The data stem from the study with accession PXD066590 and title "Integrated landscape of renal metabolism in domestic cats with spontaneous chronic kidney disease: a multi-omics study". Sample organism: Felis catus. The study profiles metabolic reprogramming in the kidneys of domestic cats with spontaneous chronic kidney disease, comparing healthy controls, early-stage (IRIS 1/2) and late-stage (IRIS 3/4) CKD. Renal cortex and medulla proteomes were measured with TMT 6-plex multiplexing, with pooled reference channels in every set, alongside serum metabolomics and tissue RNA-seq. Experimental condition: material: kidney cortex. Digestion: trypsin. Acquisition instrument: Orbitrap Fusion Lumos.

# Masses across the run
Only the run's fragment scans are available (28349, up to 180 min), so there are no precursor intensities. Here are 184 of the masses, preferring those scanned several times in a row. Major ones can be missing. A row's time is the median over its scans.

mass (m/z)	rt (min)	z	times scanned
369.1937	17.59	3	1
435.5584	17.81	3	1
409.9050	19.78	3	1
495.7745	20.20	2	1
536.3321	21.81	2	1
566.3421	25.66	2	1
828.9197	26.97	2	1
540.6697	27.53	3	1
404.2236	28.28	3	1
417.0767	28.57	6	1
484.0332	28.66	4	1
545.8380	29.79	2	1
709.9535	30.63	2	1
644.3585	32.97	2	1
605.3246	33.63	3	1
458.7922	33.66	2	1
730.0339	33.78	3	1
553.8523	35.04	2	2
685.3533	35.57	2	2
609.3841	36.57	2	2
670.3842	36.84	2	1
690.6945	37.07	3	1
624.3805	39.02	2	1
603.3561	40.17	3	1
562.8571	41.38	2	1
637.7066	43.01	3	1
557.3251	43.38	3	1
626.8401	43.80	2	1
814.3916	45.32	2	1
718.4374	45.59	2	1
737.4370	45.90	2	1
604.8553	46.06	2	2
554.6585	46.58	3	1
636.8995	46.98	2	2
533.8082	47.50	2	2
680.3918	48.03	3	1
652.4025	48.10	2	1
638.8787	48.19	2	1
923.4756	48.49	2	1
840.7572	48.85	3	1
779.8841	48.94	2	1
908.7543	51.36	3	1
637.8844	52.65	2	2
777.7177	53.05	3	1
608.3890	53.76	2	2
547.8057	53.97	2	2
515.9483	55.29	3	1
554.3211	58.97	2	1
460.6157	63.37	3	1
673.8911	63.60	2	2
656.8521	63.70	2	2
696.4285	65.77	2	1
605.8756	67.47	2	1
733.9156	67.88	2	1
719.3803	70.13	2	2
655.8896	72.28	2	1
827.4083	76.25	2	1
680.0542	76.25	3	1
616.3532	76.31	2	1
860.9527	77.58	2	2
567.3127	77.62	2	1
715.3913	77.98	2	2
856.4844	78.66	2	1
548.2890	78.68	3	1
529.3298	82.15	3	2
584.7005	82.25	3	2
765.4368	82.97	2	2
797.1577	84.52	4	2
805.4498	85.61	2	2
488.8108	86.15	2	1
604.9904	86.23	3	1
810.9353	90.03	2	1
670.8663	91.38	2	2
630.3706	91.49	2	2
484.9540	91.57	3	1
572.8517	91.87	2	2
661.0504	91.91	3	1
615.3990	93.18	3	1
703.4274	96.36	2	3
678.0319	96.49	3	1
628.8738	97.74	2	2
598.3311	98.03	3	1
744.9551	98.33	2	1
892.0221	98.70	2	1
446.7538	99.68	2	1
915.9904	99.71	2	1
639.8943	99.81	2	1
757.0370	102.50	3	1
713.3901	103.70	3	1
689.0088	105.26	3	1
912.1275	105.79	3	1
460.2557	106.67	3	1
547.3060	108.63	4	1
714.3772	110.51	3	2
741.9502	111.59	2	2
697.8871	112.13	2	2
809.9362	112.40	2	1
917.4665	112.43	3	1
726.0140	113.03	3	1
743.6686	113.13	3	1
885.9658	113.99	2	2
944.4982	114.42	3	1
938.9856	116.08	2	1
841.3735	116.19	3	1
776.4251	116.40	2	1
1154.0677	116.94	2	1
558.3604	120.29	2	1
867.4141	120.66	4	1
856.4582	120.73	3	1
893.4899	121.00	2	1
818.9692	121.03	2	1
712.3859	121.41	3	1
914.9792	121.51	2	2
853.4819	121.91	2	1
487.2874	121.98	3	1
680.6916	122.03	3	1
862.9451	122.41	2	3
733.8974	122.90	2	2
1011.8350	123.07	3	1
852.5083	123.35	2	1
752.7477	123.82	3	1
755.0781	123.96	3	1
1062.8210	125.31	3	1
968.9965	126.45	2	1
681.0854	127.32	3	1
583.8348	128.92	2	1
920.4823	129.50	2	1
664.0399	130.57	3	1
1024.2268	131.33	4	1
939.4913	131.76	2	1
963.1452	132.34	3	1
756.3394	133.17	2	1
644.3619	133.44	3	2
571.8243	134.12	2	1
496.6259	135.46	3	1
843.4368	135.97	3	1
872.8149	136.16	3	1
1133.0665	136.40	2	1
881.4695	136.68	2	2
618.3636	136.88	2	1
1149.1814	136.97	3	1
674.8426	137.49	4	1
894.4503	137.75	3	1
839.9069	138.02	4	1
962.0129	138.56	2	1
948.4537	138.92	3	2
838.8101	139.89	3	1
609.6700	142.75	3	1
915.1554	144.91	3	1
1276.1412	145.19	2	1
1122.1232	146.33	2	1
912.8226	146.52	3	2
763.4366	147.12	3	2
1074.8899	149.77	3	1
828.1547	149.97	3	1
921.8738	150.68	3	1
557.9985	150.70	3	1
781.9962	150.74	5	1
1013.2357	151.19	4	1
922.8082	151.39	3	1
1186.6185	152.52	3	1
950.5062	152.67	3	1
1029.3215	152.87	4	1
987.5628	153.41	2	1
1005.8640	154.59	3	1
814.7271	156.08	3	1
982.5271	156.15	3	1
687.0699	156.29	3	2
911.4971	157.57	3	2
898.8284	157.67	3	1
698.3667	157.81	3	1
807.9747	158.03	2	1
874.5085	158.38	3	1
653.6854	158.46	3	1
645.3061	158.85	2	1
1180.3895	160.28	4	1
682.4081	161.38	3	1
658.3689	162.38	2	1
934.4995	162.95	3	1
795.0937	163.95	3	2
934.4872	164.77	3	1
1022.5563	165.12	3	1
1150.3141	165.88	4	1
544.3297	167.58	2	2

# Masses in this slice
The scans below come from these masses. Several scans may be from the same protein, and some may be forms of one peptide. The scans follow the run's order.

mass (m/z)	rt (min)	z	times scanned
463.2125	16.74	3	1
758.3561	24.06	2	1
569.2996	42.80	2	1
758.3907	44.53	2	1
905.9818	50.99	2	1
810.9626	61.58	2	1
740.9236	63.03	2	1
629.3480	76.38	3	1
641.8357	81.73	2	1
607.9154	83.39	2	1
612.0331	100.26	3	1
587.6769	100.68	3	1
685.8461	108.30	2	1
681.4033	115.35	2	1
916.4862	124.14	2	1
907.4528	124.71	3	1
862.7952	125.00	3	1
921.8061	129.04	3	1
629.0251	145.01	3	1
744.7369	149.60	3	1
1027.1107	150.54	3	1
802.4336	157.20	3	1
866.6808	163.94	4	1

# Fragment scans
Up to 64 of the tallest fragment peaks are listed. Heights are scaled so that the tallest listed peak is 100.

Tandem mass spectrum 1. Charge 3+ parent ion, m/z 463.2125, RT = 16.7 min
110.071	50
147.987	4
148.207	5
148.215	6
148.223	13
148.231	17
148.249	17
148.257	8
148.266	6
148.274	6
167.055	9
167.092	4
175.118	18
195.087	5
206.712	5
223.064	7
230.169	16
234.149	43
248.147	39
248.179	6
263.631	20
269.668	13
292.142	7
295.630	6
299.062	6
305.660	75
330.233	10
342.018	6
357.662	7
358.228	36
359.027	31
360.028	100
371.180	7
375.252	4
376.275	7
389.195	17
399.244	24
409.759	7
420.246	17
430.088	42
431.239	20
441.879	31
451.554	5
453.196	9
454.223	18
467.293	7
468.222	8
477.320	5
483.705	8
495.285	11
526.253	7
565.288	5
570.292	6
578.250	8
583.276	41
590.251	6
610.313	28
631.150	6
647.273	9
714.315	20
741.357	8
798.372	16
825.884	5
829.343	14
Peaks accounted for:
* 110.071 = H immonium
* 175.118 = y1
* 230.169 = tag ion
* 248.147 = b2 2+
* 263.631 = y4-CH4SO 2+
* 295.630 = y4 2+
* 305.660 = b3 2+
* 330.233 = a1
* 358.228 = b1
* 371.180 = b4 2+
* 389.195 = y3-CH4SO
* 441.879 = p-CH4SO 3+
* 453.196 = y3
* 467.293 = a2
* 468.222 = b6 2+
* 495.285 = b2
* 526.253 = y4-CH4SO
* 583.276 = y5-CH4SO
* 590.251 = y4
* 610.313 = b3
* 647.273 = y5
* 714.315 = y6-CH4SO
* 741.357 = b4
* 798.372 = b5
* 829.343 = y7-CH4SO
ID: [+229.1629]-QHDMGHM[+15.9949]MR, probability 50%; alternatively [+229.1629]-QHDMGHMM[+15.9949]R, probability 45%
The peaks do not settle the modification site.
From: Fibronectin (FN1, A0ABI7ZSN8)

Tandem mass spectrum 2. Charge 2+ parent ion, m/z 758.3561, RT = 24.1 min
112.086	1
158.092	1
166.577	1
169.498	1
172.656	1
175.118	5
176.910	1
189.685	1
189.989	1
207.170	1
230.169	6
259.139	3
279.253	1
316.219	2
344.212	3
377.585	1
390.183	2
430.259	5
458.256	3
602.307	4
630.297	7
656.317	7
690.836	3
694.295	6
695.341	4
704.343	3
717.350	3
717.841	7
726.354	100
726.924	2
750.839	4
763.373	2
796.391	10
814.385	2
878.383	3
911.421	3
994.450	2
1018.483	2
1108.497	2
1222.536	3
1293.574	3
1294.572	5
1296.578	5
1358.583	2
Peaks accounted for:
* 112.086 = R-NH3 immonium
* 158.092 = y1-NH3
* 175.118 = y1
* 230.169 = tag ion
* 259.139 = y2-NH3
* 316.219 = a1
* 344.212 = b1
* 390.183 = y8-NH3 2+
* 430.259 = a2
* 458.256 = b2
* 656.317 = b4-CH4SO
* 695.341 = y7
* 726.354 = p-CH4SO 2+
* 796.391 = y8
* 814.385 = b6-CH4SO
* 878.383 = b6
* 911.421 = y9
* 994.450 = y10-CH4SO
* 1108.497 = y11-CH4SO
* 1222.536 = b10-H2O
ID: [+229.1629]-NNM[+15.9949]DTGFGSATR, probability 99%
From: Aminopeptidase N (ANPEP, P79171)

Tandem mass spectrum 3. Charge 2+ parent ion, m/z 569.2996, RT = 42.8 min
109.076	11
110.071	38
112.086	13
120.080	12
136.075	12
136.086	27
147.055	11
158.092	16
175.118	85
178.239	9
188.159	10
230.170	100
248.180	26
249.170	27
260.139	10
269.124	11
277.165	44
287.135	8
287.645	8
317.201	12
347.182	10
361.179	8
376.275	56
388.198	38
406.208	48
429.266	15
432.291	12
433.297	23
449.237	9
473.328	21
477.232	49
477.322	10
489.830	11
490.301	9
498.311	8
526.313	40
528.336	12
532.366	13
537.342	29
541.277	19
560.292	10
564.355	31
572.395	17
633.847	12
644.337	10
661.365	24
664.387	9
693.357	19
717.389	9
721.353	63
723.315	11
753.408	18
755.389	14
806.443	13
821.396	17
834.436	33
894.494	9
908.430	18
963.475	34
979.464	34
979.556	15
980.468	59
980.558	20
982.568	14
Peaks accounted for:
* 112.086 = R-NH3 immonium
* 120.080 = F immonium
* 158.092 = y1-NH3
* 175.118 = y1
* 230.170 = tag ion
* 287.135 = y2-NH3
* 317.201 = b1
* 449.237 = a2
* 477.232 = b2
* 560.292 = p-H2O 2+
* 644.337 = y5-NH3
* 661.365 = y5
* 693.357 = a4
* 721.353 = b4
* 806.443 = a5
* 821.396 = y6
* 834.436 = b5
* 963.475 = b6
ID: [+229.1629]-SC[+57.0215]PFLER, probability 95%
From: GDP/GTP exchange factor Sec2 N-terminal domain-containing protein (RAB3IL1, A0ABI7ZVQ7)

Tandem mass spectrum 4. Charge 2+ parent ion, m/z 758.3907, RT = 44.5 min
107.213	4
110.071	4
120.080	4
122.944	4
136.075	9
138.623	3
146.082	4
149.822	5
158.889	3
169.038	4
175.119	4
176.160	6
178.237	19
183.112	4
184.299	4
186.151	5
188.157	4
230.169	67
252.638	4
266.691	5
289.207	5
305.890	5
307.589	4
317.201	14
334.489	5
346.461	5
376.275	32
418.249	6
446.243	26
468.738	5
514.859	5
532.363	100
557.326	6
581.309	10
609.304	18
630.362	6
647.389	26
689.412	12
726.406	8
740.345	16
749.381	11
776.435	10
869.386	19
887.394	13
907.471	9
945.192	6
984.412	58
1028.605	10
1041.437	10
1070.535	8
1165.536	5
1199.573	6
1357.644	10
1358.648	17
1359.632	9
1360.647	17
Peaks accounted for:
* 136.075 = Y immonium
* 230.169 = tag ion
* 289.207 = a1
* 317.201 = b1
* 376.275 = y1
* 418.249 = a2
* 446.243 = b2
* 532.363 = y3
* 581.309 = a3
* 609.304 = b3
* 630.362 = y4-NH3
* 647.389 = y4
* 740.345 = b4
* 749.381 = p-H2O 2+
* 776.435 = y5
* 869.386 = b5
* 907.471 = y6
* 984.412 = b6
* 1041.437 = b7
* 1070.535 = y7
* 1199.573 = y8
ID: [+229.1629]-SEYMEN[+0.9840]GVK[+229.1629], probability 99%
From: Aminopeptidase N (ANPEP, P79171)

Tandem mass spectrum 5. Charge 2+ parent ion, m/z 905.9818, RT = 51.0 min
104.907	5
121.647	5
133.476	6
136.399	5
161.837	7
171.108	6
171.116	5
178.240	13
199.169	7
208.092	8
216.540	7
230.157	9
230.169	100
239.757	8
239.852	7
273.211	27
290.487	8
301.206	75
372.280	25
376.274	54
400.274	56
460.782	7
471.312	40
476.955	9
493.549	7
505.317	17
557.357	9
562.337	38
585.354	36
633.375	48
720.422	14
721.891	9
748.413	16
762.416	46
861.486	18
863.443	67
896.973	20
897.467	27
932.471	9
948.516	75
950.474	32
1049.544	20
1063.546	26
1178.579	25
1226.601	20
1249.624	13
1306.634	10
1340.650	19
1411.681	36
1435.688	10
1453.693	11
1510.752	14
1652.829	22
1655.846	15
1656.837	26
Peaks accounted for:
* 230.169 = tag ion
* 273.211 = a1
* 301.206 = b1
* 372.280 = a2
* 376.274 = y1
* 400.274 = b2
* 471.312 = b3
* 505.317 = y2
* 557.357 = a4
* 562.337 = y3
* 585.354 = b4
* 633.375 = y4
* 720.422 = a5
* 748.413 = b5
* 762.416 = y5
* 861.486 = y6
* 863.443 = b6
* 896.973 = p-H2O 2+
* 897.467 = p-NH3 2+
* 932.471 = b7-H2O
* 948.516 = y7
* 950.474 = b7
* 1049.544 = b8
* 1063.546 = y8
* 1178.579 = b9
* 1226.601 = y9
* 1249.624 = b10
* 1306.634 = b11
* 1340.650 = y10
* 1411.681 = y11
* 1435.688 = b12
* 1510.752 = y12
ID: [+229.1629]-AVANYDSVEAGEK[+229.1629], probability 99%
From: Ketoreductase domain-containing protein (HSD17B4, A0ABI7YHU8)

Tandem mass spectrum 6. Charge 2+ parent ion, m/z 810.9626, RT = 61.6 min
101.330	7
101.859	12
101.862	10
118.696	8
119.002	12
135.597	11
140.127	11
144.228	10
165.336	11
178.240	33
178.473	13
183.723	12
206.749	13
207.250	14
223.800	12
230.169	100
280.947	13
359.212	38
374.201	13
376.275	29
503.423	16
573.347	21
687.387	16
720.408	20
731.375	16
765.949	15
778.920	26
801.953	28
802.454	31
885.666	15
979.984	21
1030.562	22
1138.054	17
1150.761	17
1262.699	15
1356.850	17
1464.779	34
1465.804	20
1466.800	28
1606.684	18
Peaks accounted for:
* 230.169 = tag ion
* 359.212 = b1
* 376.275 = y1
* 573.347 = b3
* 687.387 = b4
* 720.408 = y4
* 801.953 = p-H2O 2+
* 802.454 = p-NH3 2+
* 1030.562 = b7
ID: [+229.1629]-ELTNTLQ[+0.9840]NTK[+229.1629], probability 90%; alternatively [+229.1629]-ELTNTLQN[+0.9840]TK[+229.1629], probability 5%
The peaks do not settle the modification site.
From: a variant or close relative of EF-hand domain-containing protein (S100A12, A0ABI7X1Z7)

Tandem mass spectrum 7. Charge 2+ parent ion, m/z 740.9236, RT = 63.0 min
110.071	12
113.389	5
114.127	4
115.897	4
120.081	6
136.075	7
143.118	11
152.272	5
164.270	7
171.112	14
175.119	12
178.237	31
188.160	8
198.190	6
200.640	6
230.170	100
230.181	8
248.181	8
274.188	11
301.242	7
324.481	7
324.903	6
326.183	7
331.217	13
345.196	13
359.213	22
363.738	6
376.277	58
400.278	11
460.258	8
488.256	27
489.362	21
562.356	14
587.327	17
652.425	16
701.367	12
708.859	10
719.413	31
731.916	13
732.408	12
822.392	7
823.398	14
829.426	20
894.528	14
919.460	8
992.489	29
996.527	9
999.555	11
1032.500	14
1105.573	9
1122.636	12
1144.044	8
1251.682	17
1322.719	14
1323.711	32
Peaks accounted for:
* 136.075 = Y immonium
* 230.170 = tag ion
* 331.217 = a1
* 359.213 = b1
* 376.277 = y1
* 460.258 = a2
* 488.256 = b2
* 489.362 = y2
* 587.327 = b3
* 652.425 = y3
* 701.367 = b4
* 731.916 = p-H2O 2+
* 732.408 = p-NH3 2+
* 829.426 = b5
* 894.528 = y5
* 992.489 = b6
* 1105.573 = b7
* 1122.636 = y7
ID: [+229.1629]-EEVNQYLK[+229.1629], probability 99%
From: peptidyl-tRNA hydrolase (PTRHD1, A0ABI7WXJ5)

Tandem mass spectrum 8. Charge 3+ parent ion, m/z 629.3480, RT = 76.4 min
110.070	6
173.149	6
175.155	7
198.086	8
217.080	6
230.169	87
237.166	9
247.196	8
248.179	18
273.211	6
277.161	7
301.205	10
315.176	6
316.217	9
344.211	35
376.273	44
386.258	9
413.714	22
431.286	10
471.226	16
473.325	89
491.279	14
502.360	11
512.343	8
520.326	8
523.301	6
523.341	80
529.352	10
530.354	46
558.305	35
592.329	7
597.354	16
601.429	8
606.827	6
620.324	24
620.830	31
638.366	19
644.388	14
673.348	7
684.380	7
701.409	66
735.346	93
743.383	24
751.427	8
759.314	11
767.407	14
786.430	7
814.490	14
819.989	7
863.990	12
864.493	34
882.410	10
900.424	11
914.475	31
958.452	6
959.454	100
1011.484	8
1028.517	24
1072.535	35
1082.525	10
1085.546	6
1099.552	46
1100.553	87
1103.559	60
Peaks accounted for: no ion series assigned
ID: no reliable match

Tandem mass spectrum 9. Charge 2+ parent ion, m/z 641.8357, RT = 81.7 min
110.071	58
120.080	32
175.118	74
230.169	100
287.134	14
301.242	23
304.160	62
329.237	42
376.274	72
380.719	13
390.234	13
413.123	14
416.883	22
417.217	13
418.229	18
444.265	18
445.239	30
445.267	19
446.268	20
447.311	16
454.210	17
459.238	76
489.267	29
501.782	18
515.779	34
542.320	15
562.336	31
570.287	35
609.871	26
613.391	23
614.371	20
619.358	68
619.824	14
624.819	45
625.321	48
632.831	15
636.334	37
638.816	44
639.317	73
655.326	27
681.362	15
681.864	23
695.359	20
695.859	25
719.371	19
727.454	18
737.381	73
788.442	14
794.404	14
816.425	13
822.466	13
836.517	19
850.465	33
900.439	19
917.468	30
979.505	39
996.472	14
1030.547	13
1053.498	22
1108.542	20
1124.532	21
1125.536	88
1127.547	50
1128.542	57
Peaks accounted for:
* 120.080 = F immonium
* 175.118 = y1
* 230.169 = tag ion
* 287.134 = y2-NH3
* 304.160 = y2
* 390.234 = a2
* 418.229 = b2
* 489.267 = b3
* 632.831 = p-H2O 2+
* 636.334 = b4
* 719.371 = b5-H2O
* 737.381 = b5
* 794.404 = y6
* 822.466 = a6
* 850.465 = b6
* 979.505 = b7
* 996.472 = y8
* 1108.542 = b8
ID: [+229.1629]-GMAFTLEER, probability 99%
From: Malic enzyme (ME3, A0ABI7YKI8)

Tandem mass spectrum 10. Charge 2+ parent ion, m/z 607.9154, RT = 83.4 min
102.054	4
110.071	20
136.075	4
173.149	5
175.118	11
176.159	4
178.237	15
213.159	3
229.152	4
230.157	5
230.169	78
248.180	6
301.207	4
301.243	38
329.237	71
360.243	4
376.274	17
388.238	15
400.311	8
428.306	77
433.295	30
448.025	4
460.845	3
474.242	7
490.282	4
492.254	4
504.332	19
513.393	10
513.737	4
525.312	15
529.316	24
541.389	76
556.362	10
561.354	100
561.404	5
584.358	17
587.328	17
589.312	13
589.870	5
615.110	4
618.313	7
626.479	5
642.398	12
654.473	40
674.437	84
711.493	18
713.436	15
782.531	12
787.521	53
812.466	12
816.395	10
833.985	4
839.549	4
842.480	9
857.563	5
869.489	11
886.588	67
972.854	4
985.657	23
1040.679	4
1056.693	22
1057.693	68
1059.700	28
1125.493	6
Peaks accounted for:
* 213.159 = internal VI
* 230.169 = tag ion
* 301.243 = a1
* 329.237 = b1
* 376.274 = y1
* 400.311 = a2
* 428.306 = b2
* 433.295 = y2
* 504.332 = y3
* 513.393 = a3
* 541.389 = b3
* 561.354 = y4
* 626.479 = a4
* 654.473 = b4
* 674.437 = y5
* 711.493 = b5
* 782.531 = b6
* 787.521 = y6
* 839.549 = b7
* 886.588 = y7
ID: [+229.1629]-VVIIGAGK[+229.1629], probability 99%
From: Glucosidase II alpha subunit (GANAB, A0ABI8ARR4)

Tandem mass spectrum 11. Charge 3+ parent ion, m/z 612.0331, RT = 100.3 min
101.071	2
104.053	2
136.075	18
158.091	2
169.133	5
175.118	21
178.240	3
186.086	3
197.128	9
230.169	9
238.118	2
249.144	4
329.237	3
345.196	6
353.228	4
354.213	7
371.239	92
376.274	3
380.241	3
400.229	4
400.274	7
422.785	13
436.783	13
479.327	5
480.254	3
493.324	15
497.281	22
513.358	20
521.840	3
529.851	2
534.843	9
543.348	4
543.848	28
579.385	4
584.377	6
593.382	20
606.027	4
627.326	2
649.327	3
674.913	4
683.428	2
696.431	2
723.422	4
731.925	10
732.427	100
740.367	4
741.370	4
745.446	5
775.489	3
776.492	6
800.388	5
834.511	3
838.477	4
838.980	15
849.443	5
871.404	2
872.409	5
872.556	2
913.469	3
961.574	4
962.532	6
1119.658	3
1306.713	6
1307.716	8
Peaks accounted for:
* 136.075 = Y immonium
* 158.091 = y1-NH3
* 169.133 = internal PV-CO
* 175.118 = y1
* 197.128 = internal PV
* 230.169 = tag ion
* 345.196 = b1
* 353.228 = y3-H2O
* 354.213 = y3-NH3
* 371.239 = y3
* 380.241 = b3 2+
* 436.783 = b4 2+
* 493.324 = b5 2+
* 534.843 = b6-H2O 2+
* 543.848 = b6 2+
* 584.377 = b7-H2O 2+
* 593.382 = b7 2+
* 606.027 = p-H2O 3+
* 649.327 = y5
* 674.913 = b8 2+
* 723.422 = b9-H2O 2+
* 732.427 = b9 2+
* 745.446 = y11 2+
* 849.443 = y7
* 872.556 = b4
* 962.532 = y8
ID: [+229.1629]-DK[+229.1629]GILTVYDPVR, probability 99%
From: Lysosome-associated membrane glycoprotein 2 (LAMP2, A0ABI7VUZ0)

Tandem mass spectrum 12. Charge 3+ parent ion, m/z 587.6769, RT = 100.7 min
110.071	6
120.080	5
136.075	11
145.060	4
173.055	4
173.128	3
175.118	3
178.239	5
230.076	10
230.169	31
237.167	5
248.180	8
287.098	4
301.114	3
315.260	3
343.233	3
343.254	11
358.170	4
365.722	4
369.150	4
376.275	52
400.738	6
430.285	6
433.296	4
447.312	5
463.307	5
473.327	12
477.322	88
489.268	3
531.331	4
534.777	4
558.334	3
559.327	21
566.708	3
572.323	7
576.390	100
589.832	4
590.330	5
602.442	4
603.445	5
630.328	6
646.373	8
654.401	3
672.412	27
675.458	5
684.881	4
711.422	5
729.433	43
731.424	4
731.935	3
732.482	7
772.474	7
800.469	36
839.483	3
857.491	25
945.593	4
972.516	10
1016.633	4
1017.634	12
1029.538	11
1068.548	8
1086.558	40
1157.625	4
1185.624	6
Peaks accounted for:
* 145.060 = internal GN[+0.9840]-CO
* 173.055 = internal GN[+0.9840]
* 230.076 = internal GN[+0.9840]G
* 230.169 = tag ion
* 287.098 = internal GN[+0.9840]GG
* 301.114 = internal GAGN[+0.9840]
* 315.260 = a1
* 343.254 = b1
* 376.275 = y1
* 430.285 = b2
* 477.322 = y2
* 531.331 = a3
* 559.327 = b3
* 576.390 = y3
* 654.401 = b4-H2O
* 672.412 = b4
* 675.458 = y4
* 711.422 = b5-H2O
* 729.433 = b5
* 732.482 = y5
* 772.474 = y6-NH3
* 800.469 = b6
* 839.483 = b7-H2O
* 857.491 = b7
* 972.516 = b8
* 1029.538 = b9
* 1068.548 = b10-H2O
* 1086.558 = b10
* 1185.624 = b11
ID: [+229.1629]-ISELGAGN[+0.9840]GGVVTK[+229.1629], probability 98%
From: Dual specificity mitogen-activated protein kinase kinase 2 (MAP2K2, A0ABI8AQM9)

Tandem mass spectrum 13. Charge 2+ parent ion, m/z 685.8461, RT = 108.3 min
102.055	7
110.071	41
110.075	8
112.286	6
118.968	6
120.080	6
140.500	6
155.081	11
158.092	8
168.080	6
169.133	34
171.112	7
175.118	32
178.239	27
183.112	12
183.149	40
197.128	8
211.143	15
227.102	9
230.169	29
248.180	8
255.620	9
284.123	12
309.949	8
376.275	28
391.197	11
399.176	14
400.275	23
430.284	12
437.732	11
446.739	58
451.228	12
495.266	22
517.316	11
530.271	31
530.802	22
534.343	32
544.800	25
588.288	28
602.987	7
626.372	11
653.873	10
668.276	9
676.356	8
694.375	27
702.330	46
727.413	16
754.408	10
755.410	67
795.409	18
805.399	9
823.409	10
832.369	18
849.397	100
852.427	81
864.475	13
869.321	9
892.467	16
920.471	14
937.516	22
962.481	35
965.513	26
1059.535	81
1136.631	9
Peaks accounted for: no ion series assigned
ID: unassigned

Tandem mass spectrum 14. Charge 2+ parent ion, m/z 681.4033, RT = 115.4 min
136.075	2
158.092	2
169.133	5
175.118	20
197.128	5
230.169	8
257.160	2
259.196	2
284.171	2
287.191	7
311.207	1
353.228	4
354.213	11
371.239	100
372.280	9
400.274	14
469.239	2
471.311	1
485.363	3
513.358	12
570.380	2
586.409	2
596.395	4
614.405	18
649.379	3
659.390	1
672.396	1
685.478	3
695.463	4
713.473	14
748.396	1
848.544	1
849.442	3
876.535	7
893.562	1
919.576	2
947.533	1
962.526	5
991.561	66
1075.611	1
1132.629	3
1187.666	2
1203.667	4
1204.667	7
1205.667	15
Compared with scan 11, the neutral mass is about 472.29 Da lighter. The peaks in common include scan 11's y1, y3, y7 and y8. Shifted by that mass: that scan's b4 to 400.274 (b2 here).
Peaks accounted for:
* 136.075 = Y immonium
* 158.092 = y1-NH3
* 169.133 = internal PV-CO
* 175.118 = y1
* 197.128 = internal PV
* 230.169 = tag ion
* 257.160 = y2-NH3
* 259.196 = a1
* 287.191 = b1
* 353.228 = y3-H2O
* 354.213 = y3-NH3
* 371.239 = y3
* 372.280 = a2
* 400.274 = b2
* 469.239 = y4-NH3
* 485.363 = a3
* 513.358 = b3
* 586.409 = a4
* 596.395 = b4-H2O
* 614.405 = b4
* 672.396 = p-H2O 2+
* 685.478 = a5
* 695.463 = b5-H2O
* 713.473 = b5
* 748.396 = y6
* 848.544 = a6
* 849.442 = y7
* 876.535 = b6
* 962.526 = y8
* 991.561 = b7
* 1075.611 = y9
ID: [+229.1629]-GILTVYDPVR, probability 99%
From: Lysosome-associated membrane glycoprotein 2 (LAMP2, A0ABI7VUZ0)

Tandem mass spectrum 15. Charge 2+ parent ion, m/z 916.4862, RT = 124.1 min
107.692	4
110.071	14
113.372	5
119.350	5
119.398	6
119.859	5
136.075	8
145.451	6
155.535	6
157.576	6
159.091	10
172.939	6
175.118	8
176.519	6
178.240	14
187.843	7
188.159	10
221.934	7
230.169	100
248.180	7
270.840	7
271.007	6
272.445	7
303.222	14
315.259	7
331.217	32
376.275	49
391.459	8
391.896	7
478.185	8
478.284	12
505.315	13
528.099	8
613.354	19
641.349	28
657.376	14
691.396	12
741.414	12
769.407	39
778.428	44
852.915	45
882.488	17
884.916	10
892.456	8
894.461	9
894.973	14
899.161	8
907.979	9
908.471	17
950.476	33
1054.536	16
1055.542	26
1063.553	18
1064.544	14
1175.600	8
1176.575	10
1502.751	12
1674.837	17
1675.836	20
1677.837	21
Peaks accounted for:
* 136.075 = Y immonium
* 159.091 = W immonium
* 230.169 = tag ion
* 303.222 = a1
* 331.217 = b1
* 376.275 = y1
* 478.284 = b2
* 505.315 = y2
* 613.354 = a3
* 641.349 = b3
* 691.396 = y3
* 741.414 = a4
* 769.407 = b4
* 778.428 = y4
* 882.488 = b5
* 950.476 = y6
* 1054.536 = b7
* 1063.553 = y7
ID: [+229.1629]-TFYQIGDSWEK[+229.1629], probability 99%
From: Fibronectin (FN1, A0ABI7ZSN8)

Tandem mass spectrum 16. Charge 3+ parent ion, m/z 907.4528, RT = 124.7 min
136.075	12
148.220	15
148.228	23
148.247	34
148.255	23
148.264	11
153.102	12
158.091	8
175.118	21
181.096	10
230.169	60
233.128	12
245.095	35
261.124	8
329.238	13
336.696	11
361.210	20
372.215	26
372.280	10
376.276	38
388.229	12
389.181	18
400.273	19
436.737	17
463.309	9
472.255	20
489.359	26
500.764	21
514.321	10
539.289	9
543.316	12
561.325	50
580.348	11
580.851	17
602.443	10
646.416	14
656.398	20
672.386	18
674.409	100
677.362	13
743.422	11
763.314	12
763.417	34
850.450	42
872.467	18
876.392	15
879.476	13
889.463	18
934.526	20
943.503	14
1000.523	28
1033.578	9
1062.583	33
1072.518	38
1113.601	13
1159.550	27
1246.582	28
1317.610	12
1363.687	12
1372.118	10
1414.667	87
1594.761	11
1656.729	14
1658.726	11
Peaks accounted for:
* 136.075 = Y immonium
* 158.091 = y1-NH3
* 175.118 = y1
* 230.169 = tag ion
* 329.238 = b1
* 389.181 = internal PYQ
* 543.316 = b3-H2O
* 561.325 = b3
* 646.416 = a4
* 656.398 = b4-H2O
* 674.409 = b4
* 763.314 = y7
* 876.392 = y8
* 934.526 = b6
* 1062.583 = b7
* 1072.518 = y10
* 1159.550 = y11
* 1246.582 = y12
* 1317.610 = y13
* 1414.667 = y14
* 1594.761 = y16-CH4SO
ID: [+229.1629]-VMTIPYQPM[+15.9949]PASSPVIC[+57.0215]AGGQDR, probability 99%
From: K Homology domain-containing protein (PCBP1, A0ABI7ZIP3)

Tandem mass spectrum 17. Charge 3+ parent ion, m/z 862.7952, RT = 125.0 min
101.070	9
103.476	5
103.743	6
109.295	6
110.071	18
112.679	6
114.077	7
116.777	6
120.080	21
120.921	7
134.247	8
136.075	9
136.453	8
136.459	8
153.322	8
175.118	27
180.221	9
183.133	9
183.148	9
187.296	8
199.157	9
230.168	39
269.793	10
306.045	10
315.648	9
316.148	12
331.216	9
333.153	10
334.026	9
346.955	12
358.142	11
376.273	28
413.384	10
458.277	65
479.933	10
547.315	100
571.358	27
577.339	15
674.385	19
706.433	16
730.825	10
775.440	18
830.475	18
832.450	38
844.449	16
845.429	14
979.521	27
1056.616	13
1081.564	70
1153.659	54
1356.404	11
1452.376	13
Peaks accounted for:
* 101.070 = Q immonium
* 120.080 = F immonium
* 175.118 = y1
* 230.168 = tag ion
* 331.216 = b1
* 333.153 = internal GFQ
* 674.385 = b4
* 775.440 = b5
* 832.450 = b6
* 979.521 = b7
* 1081.564 = y10
ID: [+229.1629]-TETITGFQVDAIPANGQTPIQR, probability 90%
From: Fibronectin (FN1, A0ABI7ZSN8)

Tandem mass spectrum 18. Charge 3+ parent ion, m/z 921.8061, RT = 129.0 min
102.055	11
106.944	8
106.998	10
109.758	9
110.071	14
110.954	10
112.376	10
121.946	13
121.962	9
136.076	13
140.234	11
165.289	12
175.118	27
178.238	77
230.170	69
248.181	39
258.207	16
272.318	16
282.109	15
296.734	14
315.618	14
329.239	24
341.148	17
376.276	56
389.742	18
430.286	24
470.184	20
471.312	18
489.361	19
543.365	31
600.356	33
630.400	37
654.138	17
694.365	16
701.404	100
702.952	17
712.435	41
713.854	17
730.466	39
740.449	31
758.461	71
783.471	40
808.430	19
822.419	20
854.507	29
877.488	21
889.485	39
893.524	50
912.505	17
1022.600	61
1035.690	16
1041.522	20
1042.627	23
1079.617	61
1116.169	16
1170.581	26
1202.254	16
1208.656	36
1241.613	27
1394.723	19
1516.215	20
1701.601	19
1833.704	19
Peaks accounted for:
* 102.055 = E immonium
* 175.118 = y1
* 230.170 = tag ion
* 470.184 = internal PGGEE
* 471.312 = b3
* 600.356 = b4
* 701.404 = b5
* 712.435 = y6
* 783.471 = y7
* 854.507 = y8
* 912.505 = b8
* 1022.600 = y10
* 1079.617 = y11
* 1170.581 = b10
* 1208.656 = y12
* 1241.613 = b11
* 1394.723 = y14
ID: [+229.1629]-GLAETPGGEEAQGEEGPAAAPLDVLR, probability 99%
From: GDP/GTP exchange factor Sec2 N-terminal domain-containing protein (RAB3IL1, A0ABI7ZVQ7)

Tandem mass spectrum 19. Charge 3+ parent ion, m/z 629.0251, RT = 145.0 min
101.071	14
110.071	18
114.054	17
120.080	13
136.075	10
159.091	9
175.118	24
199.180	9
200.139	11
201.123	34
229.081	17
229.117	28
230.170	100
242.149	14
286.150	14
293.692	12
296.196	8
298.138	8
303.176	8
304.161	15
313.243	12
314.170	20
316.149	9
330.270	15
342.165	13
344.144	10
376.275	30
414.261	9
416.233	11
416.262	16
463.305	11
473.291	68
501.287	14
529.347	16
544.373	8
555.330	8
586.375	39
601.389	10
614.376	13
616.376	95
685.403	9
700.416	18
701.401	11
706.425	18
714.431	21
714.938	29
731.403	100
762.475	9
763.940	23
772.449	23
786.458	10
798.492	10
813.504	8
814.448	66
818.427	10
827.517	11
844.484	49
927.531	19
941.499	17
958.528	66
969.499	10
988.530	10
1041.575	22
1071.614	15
Peaks accounted for:
* 101.071 = Q immonium
* 114.054 = b1
* 175.118 = y1
* 201.123 = internal SI
* 229.081 = b2
* 229.117 = internal DI
* 230.170 = tag ion
* 242.149 = internal IQ
* 286.150 = y2-NH3
* 298.138 = internal IDS-H2O
* 303.176 = y2
* 314.170 = a3
* 316.149 = internal IDS
* 342.165 = b3
* 344.144 = internal DID
* 416.262 = y3
* 473.291 = internal DK[+229.1629]
* 529.347 = y4
* 586.375 = internal IDK[+229.1629]
* 616.376 = y5
* 700.416 = internal DK[+229.1629]LN
* 701.401 = internal DIDK[+229.1629]
* 706.425 = y10-NH3 2+
* 714.938 = y10 2+
* 731.403 = y6
* 763.940 = y11-NH3 2+
* 772.449 = y11 2+
* 786.458 = a5
* 814.448 = b5
* 844.484 = y7
* 927.531 = b6
* 941.499 = y8-NH3
* 958.528 = y8
* 1041.575 = b7
* 1071.614 = y9
ID: [+42.0106]-ADIDK[+229.1629]LNIDSIIQR, probability 99%
From: Serine/threonine-protein phosphatase (PPP1CA, A0ABI7XRR6)

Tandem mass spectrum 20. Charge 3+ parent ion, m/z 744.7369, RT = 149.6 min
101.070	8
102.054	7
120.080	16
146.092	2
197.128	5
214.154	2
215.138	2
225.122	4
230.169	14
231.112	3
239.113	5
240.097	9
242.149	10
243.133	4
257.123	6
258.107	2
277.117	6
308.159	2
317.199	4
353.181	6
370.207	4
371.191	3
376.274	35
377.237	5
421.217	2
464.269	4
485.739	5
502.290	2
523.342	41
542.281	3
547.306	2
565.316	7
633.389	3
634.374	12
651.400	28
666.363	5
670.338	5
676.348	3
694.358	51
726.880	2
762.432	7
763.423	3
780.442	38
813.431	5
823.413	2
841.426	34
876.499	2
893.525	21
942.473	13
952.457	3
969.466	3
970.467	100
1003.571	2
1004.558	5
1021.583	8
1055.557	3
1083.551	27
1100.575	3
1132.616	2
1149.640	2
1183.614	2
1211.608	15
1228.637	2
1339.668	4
Peaks accounted for:
* 101.070 = Q immonium
* 102.054 = E immonium
* 120.080 = F immonium
* 214.154 = internal LQ-CO
* 215.138 = internal EL-CO
* 225.122 = internal EL-H2O
* 230.169 = tag ion
* 240.097 = internal EQ-H2O
* 242.149 = internal LQ
* 243.133 = internal EL
* 257.123 = internal QQ
* 258.107 = internal EQ
* 277.117 = internal EF
* 353.181 = internal ELQ-H2O
* 370.207 = internal LQQ
* 371.191 = internal ELQ
* 376.274 = y1
* 377.237 = b1
* 464.269 = b2
* 502.290 = y6-H2O 2+
* 523.342 = y2
* 547.306 = b3-H2O
* 565.316 = b3
* 633.389 = y3-H2O
* 634.374 = y3-NH3
* 651.400 = y3
* 666.363 = a4
* 676.348 = b4-H2O
* 694.358 = b4
* 762.432 = y4-H2O
* 763.423 = y4-NH3
* 780.442 = y4
* 813.431 = a5
* 823.413 = b5-H2O
* 841.426 = b5
* 876.499 = y5-NH3
* 893.525 = y5
* 942.473 = a6
* 952.457 = b6-H2O
* 970.467 = b6
* 1003.571 = y6-H2O
* 1004.558 = y6-NH3
* 1021.583 = y6
* 1055.557 = a7
* 1083.551 = b7
* 1132.616 = y7-NH3
* 1149.640 = y7
* 1183.614 = a8
* 1211.608 = b8
* 1339.668 = b9
ID: [+229.1629]-FSTEFELQQLEQFK[+229.1629], probability 99%
From: Aminopeptidase N (ANPEP, P79171)

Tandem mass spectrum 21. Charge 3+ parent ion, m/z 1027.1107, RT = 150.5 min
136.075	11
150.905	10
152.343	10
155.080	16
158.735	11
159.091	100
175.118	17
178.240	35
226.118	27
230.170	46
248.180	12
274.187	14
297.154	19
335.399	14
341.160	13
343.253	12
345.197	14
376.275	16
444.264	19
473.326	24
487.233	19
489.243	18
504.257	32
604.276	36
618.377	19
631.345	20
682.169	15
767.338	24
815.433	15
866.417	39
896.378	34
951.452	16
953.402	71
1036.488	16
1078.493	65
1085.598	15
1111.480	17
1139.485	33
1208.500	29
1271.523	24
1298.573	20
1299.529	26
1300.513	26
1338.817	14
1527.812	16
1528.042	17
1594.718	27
Peaks accounted for:
* 136.075 = Y immonium
* 155.080 = internal PG
* 159.091 = W immonium
* 175.118 = y1
* 226.118 = internal PGA
* 230.170 = tag ion
* 297.154 = internal PGAA
* 341.160 = internal WPG
* 345.197 = b1
* 487.233 = y4-NH3
* 489.243 = b3
* 504.257 = y4
* 604.276 = b4
* 767.338 = b5
* 866.417 = y7
* 896.378 = b6
* 953.402 = b7
* 1078.493 = y9
* 1111.480 = a8
* 1139.485 = b8
* 1298.573 = y11
* 1594.718 = y15
ID: [+229.1629]-DGSDYEGWC[+57.0215]WPGAAGYPDFTNPTMR, probability 99%
From: Glucosidase II alpha subunit (GANAB, A0ABI8ARR4)

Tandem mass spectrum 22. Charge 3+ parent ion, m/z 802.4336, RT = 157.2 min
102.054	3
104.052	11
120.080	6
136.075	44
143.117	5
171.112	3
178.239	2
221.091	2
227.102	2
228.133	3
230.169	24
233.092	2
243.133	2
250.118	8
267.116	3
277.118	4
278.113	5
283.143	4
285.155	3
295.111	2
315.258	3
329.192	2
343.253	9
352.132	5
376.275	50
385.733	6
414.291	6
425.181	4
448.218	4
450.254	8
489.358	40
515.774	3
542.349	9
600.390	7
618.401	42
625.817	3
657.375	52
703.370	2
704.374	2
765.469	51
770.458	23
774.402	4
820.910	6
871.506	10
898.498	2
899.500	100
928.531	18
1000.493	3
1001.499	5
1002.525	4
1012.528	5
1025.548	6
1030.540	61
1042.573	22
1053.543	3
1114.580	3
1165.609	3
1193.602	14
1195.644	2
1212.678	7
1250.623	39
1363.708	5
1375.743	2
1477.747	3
Peaks accounted for:
* 102.054 = E immonium
* 104.052 = M immonium
* 120.080 = F immonium
* 136.075 = Y immonium
* 143.117 = internal GI-CO
* 171.112 = internal GI
* 221.091 = internal YG
* 228.133 = internal IN
* 230.169 = tag ion
* 243.133 = internal LE
* 250.118 = internal NY-CO
* 267.116 = internal MY-CO
* 277.118 = internal FE
* 278.113 = internal NY
* 285.155 = internal GIN
* 295.111 = internal MY
* 315.258 = a1
* 343.253 = b1
* 352.132 = internal MYG
* 376.275 = y1
* 414.291 = b2
* 425.181 = internal NYF
* 448.218 = internal YGIN
* 489.358 = y2
* 542.349 = b3
* 600.390 = y3-H2O
* 618.401 = y3
* 657.375 = b4
* 765.469 = y4
* 770.458 = b5
* 871.506 = a6
* 899.500 = b6
* 928.531 = y5
* 1012.528 = b7-H2O
* 1025.548 = y6-NH3
* 1030.540 = b7
* 1042.573 = y6
* 1165.609 = a8
* 1193.602 = b8
* 1195.644 = y8-NH3
* 1212.678 = y8
* 1250.623 = b9
* 1363.708 = b10
* 1375.743 = y9
* 1477.747 = b11
ID: [+229.1629]-IAQDLEMYGINYFEIK[+229.1629], probability 99%
From: FERM domain-containing protein (EZR, A0ABI7YBG6)

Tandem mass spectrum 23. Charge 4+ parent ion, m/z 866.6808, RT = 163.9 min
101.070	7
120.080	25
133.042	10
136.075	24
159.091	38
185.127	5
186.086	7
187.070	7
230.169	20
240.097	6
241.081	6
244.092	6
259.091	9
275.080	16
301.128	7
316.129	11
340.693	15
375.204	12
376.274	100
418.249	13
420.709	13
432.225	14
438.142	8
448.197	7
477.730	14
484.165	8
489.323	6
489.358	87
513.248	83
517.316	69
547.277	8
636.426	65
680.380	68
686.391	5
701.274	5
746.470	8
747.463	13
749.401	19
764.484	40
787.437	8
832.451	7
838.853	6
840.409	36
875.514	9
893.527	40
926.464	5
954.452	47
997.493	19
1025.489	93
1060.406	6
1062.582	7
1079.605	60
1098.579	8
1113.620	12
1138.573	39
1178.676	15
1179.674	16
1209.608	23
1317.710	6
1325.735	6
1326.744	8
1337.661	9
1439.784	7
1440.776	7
Peaks accounted for:
* 101.070 = Q immonium
* 120.080 = F immonium
* 133.042 = C(cam) immonium
* 136.075 = Y immonium
* 159.091 = W immonium
* 185.127 = internal AI
* 186.086 = internal NA
* 187.070 = internal GE
* 230.169 = tag ion
* 241.081 = internal EE-H2O
* 244.092 = internal GGE
* 259.091 = internal EE
* 275.080 = internal C[+57.0215]N
* 301.128 = internal WN
* 316.129 = internal EW
* 376.274 = y1
* 418.249 = b2
* 438.142 = internal YC[+57.0215]N
* 448.197 = internal WNF
* 489.323 = a3
* 489.358 = y2
* 517.316 = b3
* 636.426 = y3
* 680.380 = b4
* 746.470 = y4-H2O
* 747.463 = y4-NH3
* 764.484 = y4
* 840.409 = b5
* 875.514 = y5-H2O
* 893.527 = y5
* 954.452 = b6
* 997.493 = a7
* 1025.489 = b7
* 1062.582 = y6-NH3
* 1079.605 = y6
* 1138.573 = b8
* 1178.676 = y7
* 1179.674 = y7 iso1
* 1209.608 = b9
* 1325.735 = y8
* 1326.744 = y8 iso1
* 1337.661 = b10
* 1439.784 = y9
* 1440.776 = y9 iso1
ID: [+229.1629]-STVYC[+57.0215]NAIAQGGEEEWNFVWEQFLK[+229.1629], probability 99%
From: Aminopeptidase N (ANPEP, P79171)

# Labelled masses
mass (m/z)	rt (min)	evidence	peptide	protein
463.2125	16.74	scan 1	[+229.1629]-QHDMGHM[+15.9949]MR (site uncertain)	FN1
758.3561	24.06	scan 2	[+229.1629]-NNM[+15.9949]DTGFGSATR	ANPEP
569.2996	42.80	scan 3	[+229.1629]-SC[+57.0215]PFLER	RAB3IL1
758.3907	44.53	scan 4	[+229.1629]-SEYMEN[+0.9840]GVK[+229.1629]	ANPEP
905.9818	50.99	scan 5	[+229.1629]-AVANYDSVEAGEK[+229.1629]	HSD17B4
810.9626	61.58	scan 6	[+229.1629]-ELTNTLQ[+0.9840]NTK[+229.1629] (site uncertain)	a variant or close relative of S100A12
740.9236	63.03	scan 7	[+229.1629]-EEVNQYLK[+229.1629]	PTRHD1
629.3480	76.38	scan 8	unknown	-
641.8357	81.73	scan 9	[+229.1629]-GMAFTLEER	ME3
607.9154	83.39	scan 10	[+229.1629]-VVIIGAGK[+229.1629]	GANAB
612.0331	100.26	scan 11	[+229.1629]-DK[+229.1629]GILTVYDPVR	LAMP2
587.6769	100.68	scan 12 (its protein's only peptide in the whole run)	[+229.1629]-ISELGAGN[+0.9840]GGVVTK[+229.1629]	MAP2K2 (rests on one peptide)
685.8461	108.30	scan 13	unknown	-
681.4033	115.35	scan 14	[+229.1629]-GILTVYDPVR	LAMP2
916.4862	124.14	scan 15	[+229.1629]-TFYQIGDSWEK[+229.1629]	FN1
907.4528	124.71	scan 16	[+229.1629]-VMTIPYQPM[+15.9949]PASSPVIC[+57.0215]AGGQDR	PCBP1
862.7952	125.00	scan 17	[+229.1629]-TETITGFQVDAIPANGQTPIQR	FN1
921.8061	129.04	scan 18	[+229.1629]-GLAETPGGEEAQGEEGPAAAPLDVLR	RAB3IL1
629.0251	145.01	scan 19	[+42.0106]-ADIDK[+229.1629]LNIDSIIQR	PPP1CA
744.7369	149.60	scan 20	[+229.1629]-FSTEFELQQLEQFK[+229.1629]	ANPEP
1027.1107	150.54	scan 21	[+229.1629]-DGSDYEGWC[+57.0215]WPGAAGYPDFTNPTMR	GANAB
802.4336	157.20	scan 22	[+229.1629]-IAQDLEMYGINYFEIK[+229.1629]	EZR
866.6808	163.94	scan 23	[+229.1629]-STVYC[+57.0215]NAIAQGGEEEWNFVWEQFLK[+229.1629]	ANPEP

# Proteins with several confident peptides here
- Scans 1, 15 and 17: 3 peptides of Fibronectin (FN1, A0ABI7ZSN8). These scans cover residues 487-495, 568-578 and 1838-1859 of its 2384 residues.
- Scans 2, 4, 20 and 23: 4 peptides of Aminopeptidase N (ANPEP, P79171). These scans cover residues 195-203, 795-819, 910-923 and 925-936 of its 967 residues.
- Scans 3 and 18: 2 peptides of GDP/GTP exchange factor Sec2 N-terminal domain-containing protein (RAB3IL1, A0ABI7ZVQ7). These scans cover residues 86-111 and 339-345 of its 481 residues.
- Scans 10 and 21: 2 peptides of Glucosidase II alpha subunit (GANAB, A0ABI8ARR4). These scans cover residues 494-518 and 892-899 of its 944 residues.
- Scans 11 and 14: 2 peptides of Lysosome-associated membrane glycoprotein 2 (LAMP2, A0ABI7VUZ0). These scans cover residues 189-200 of its 469 residues.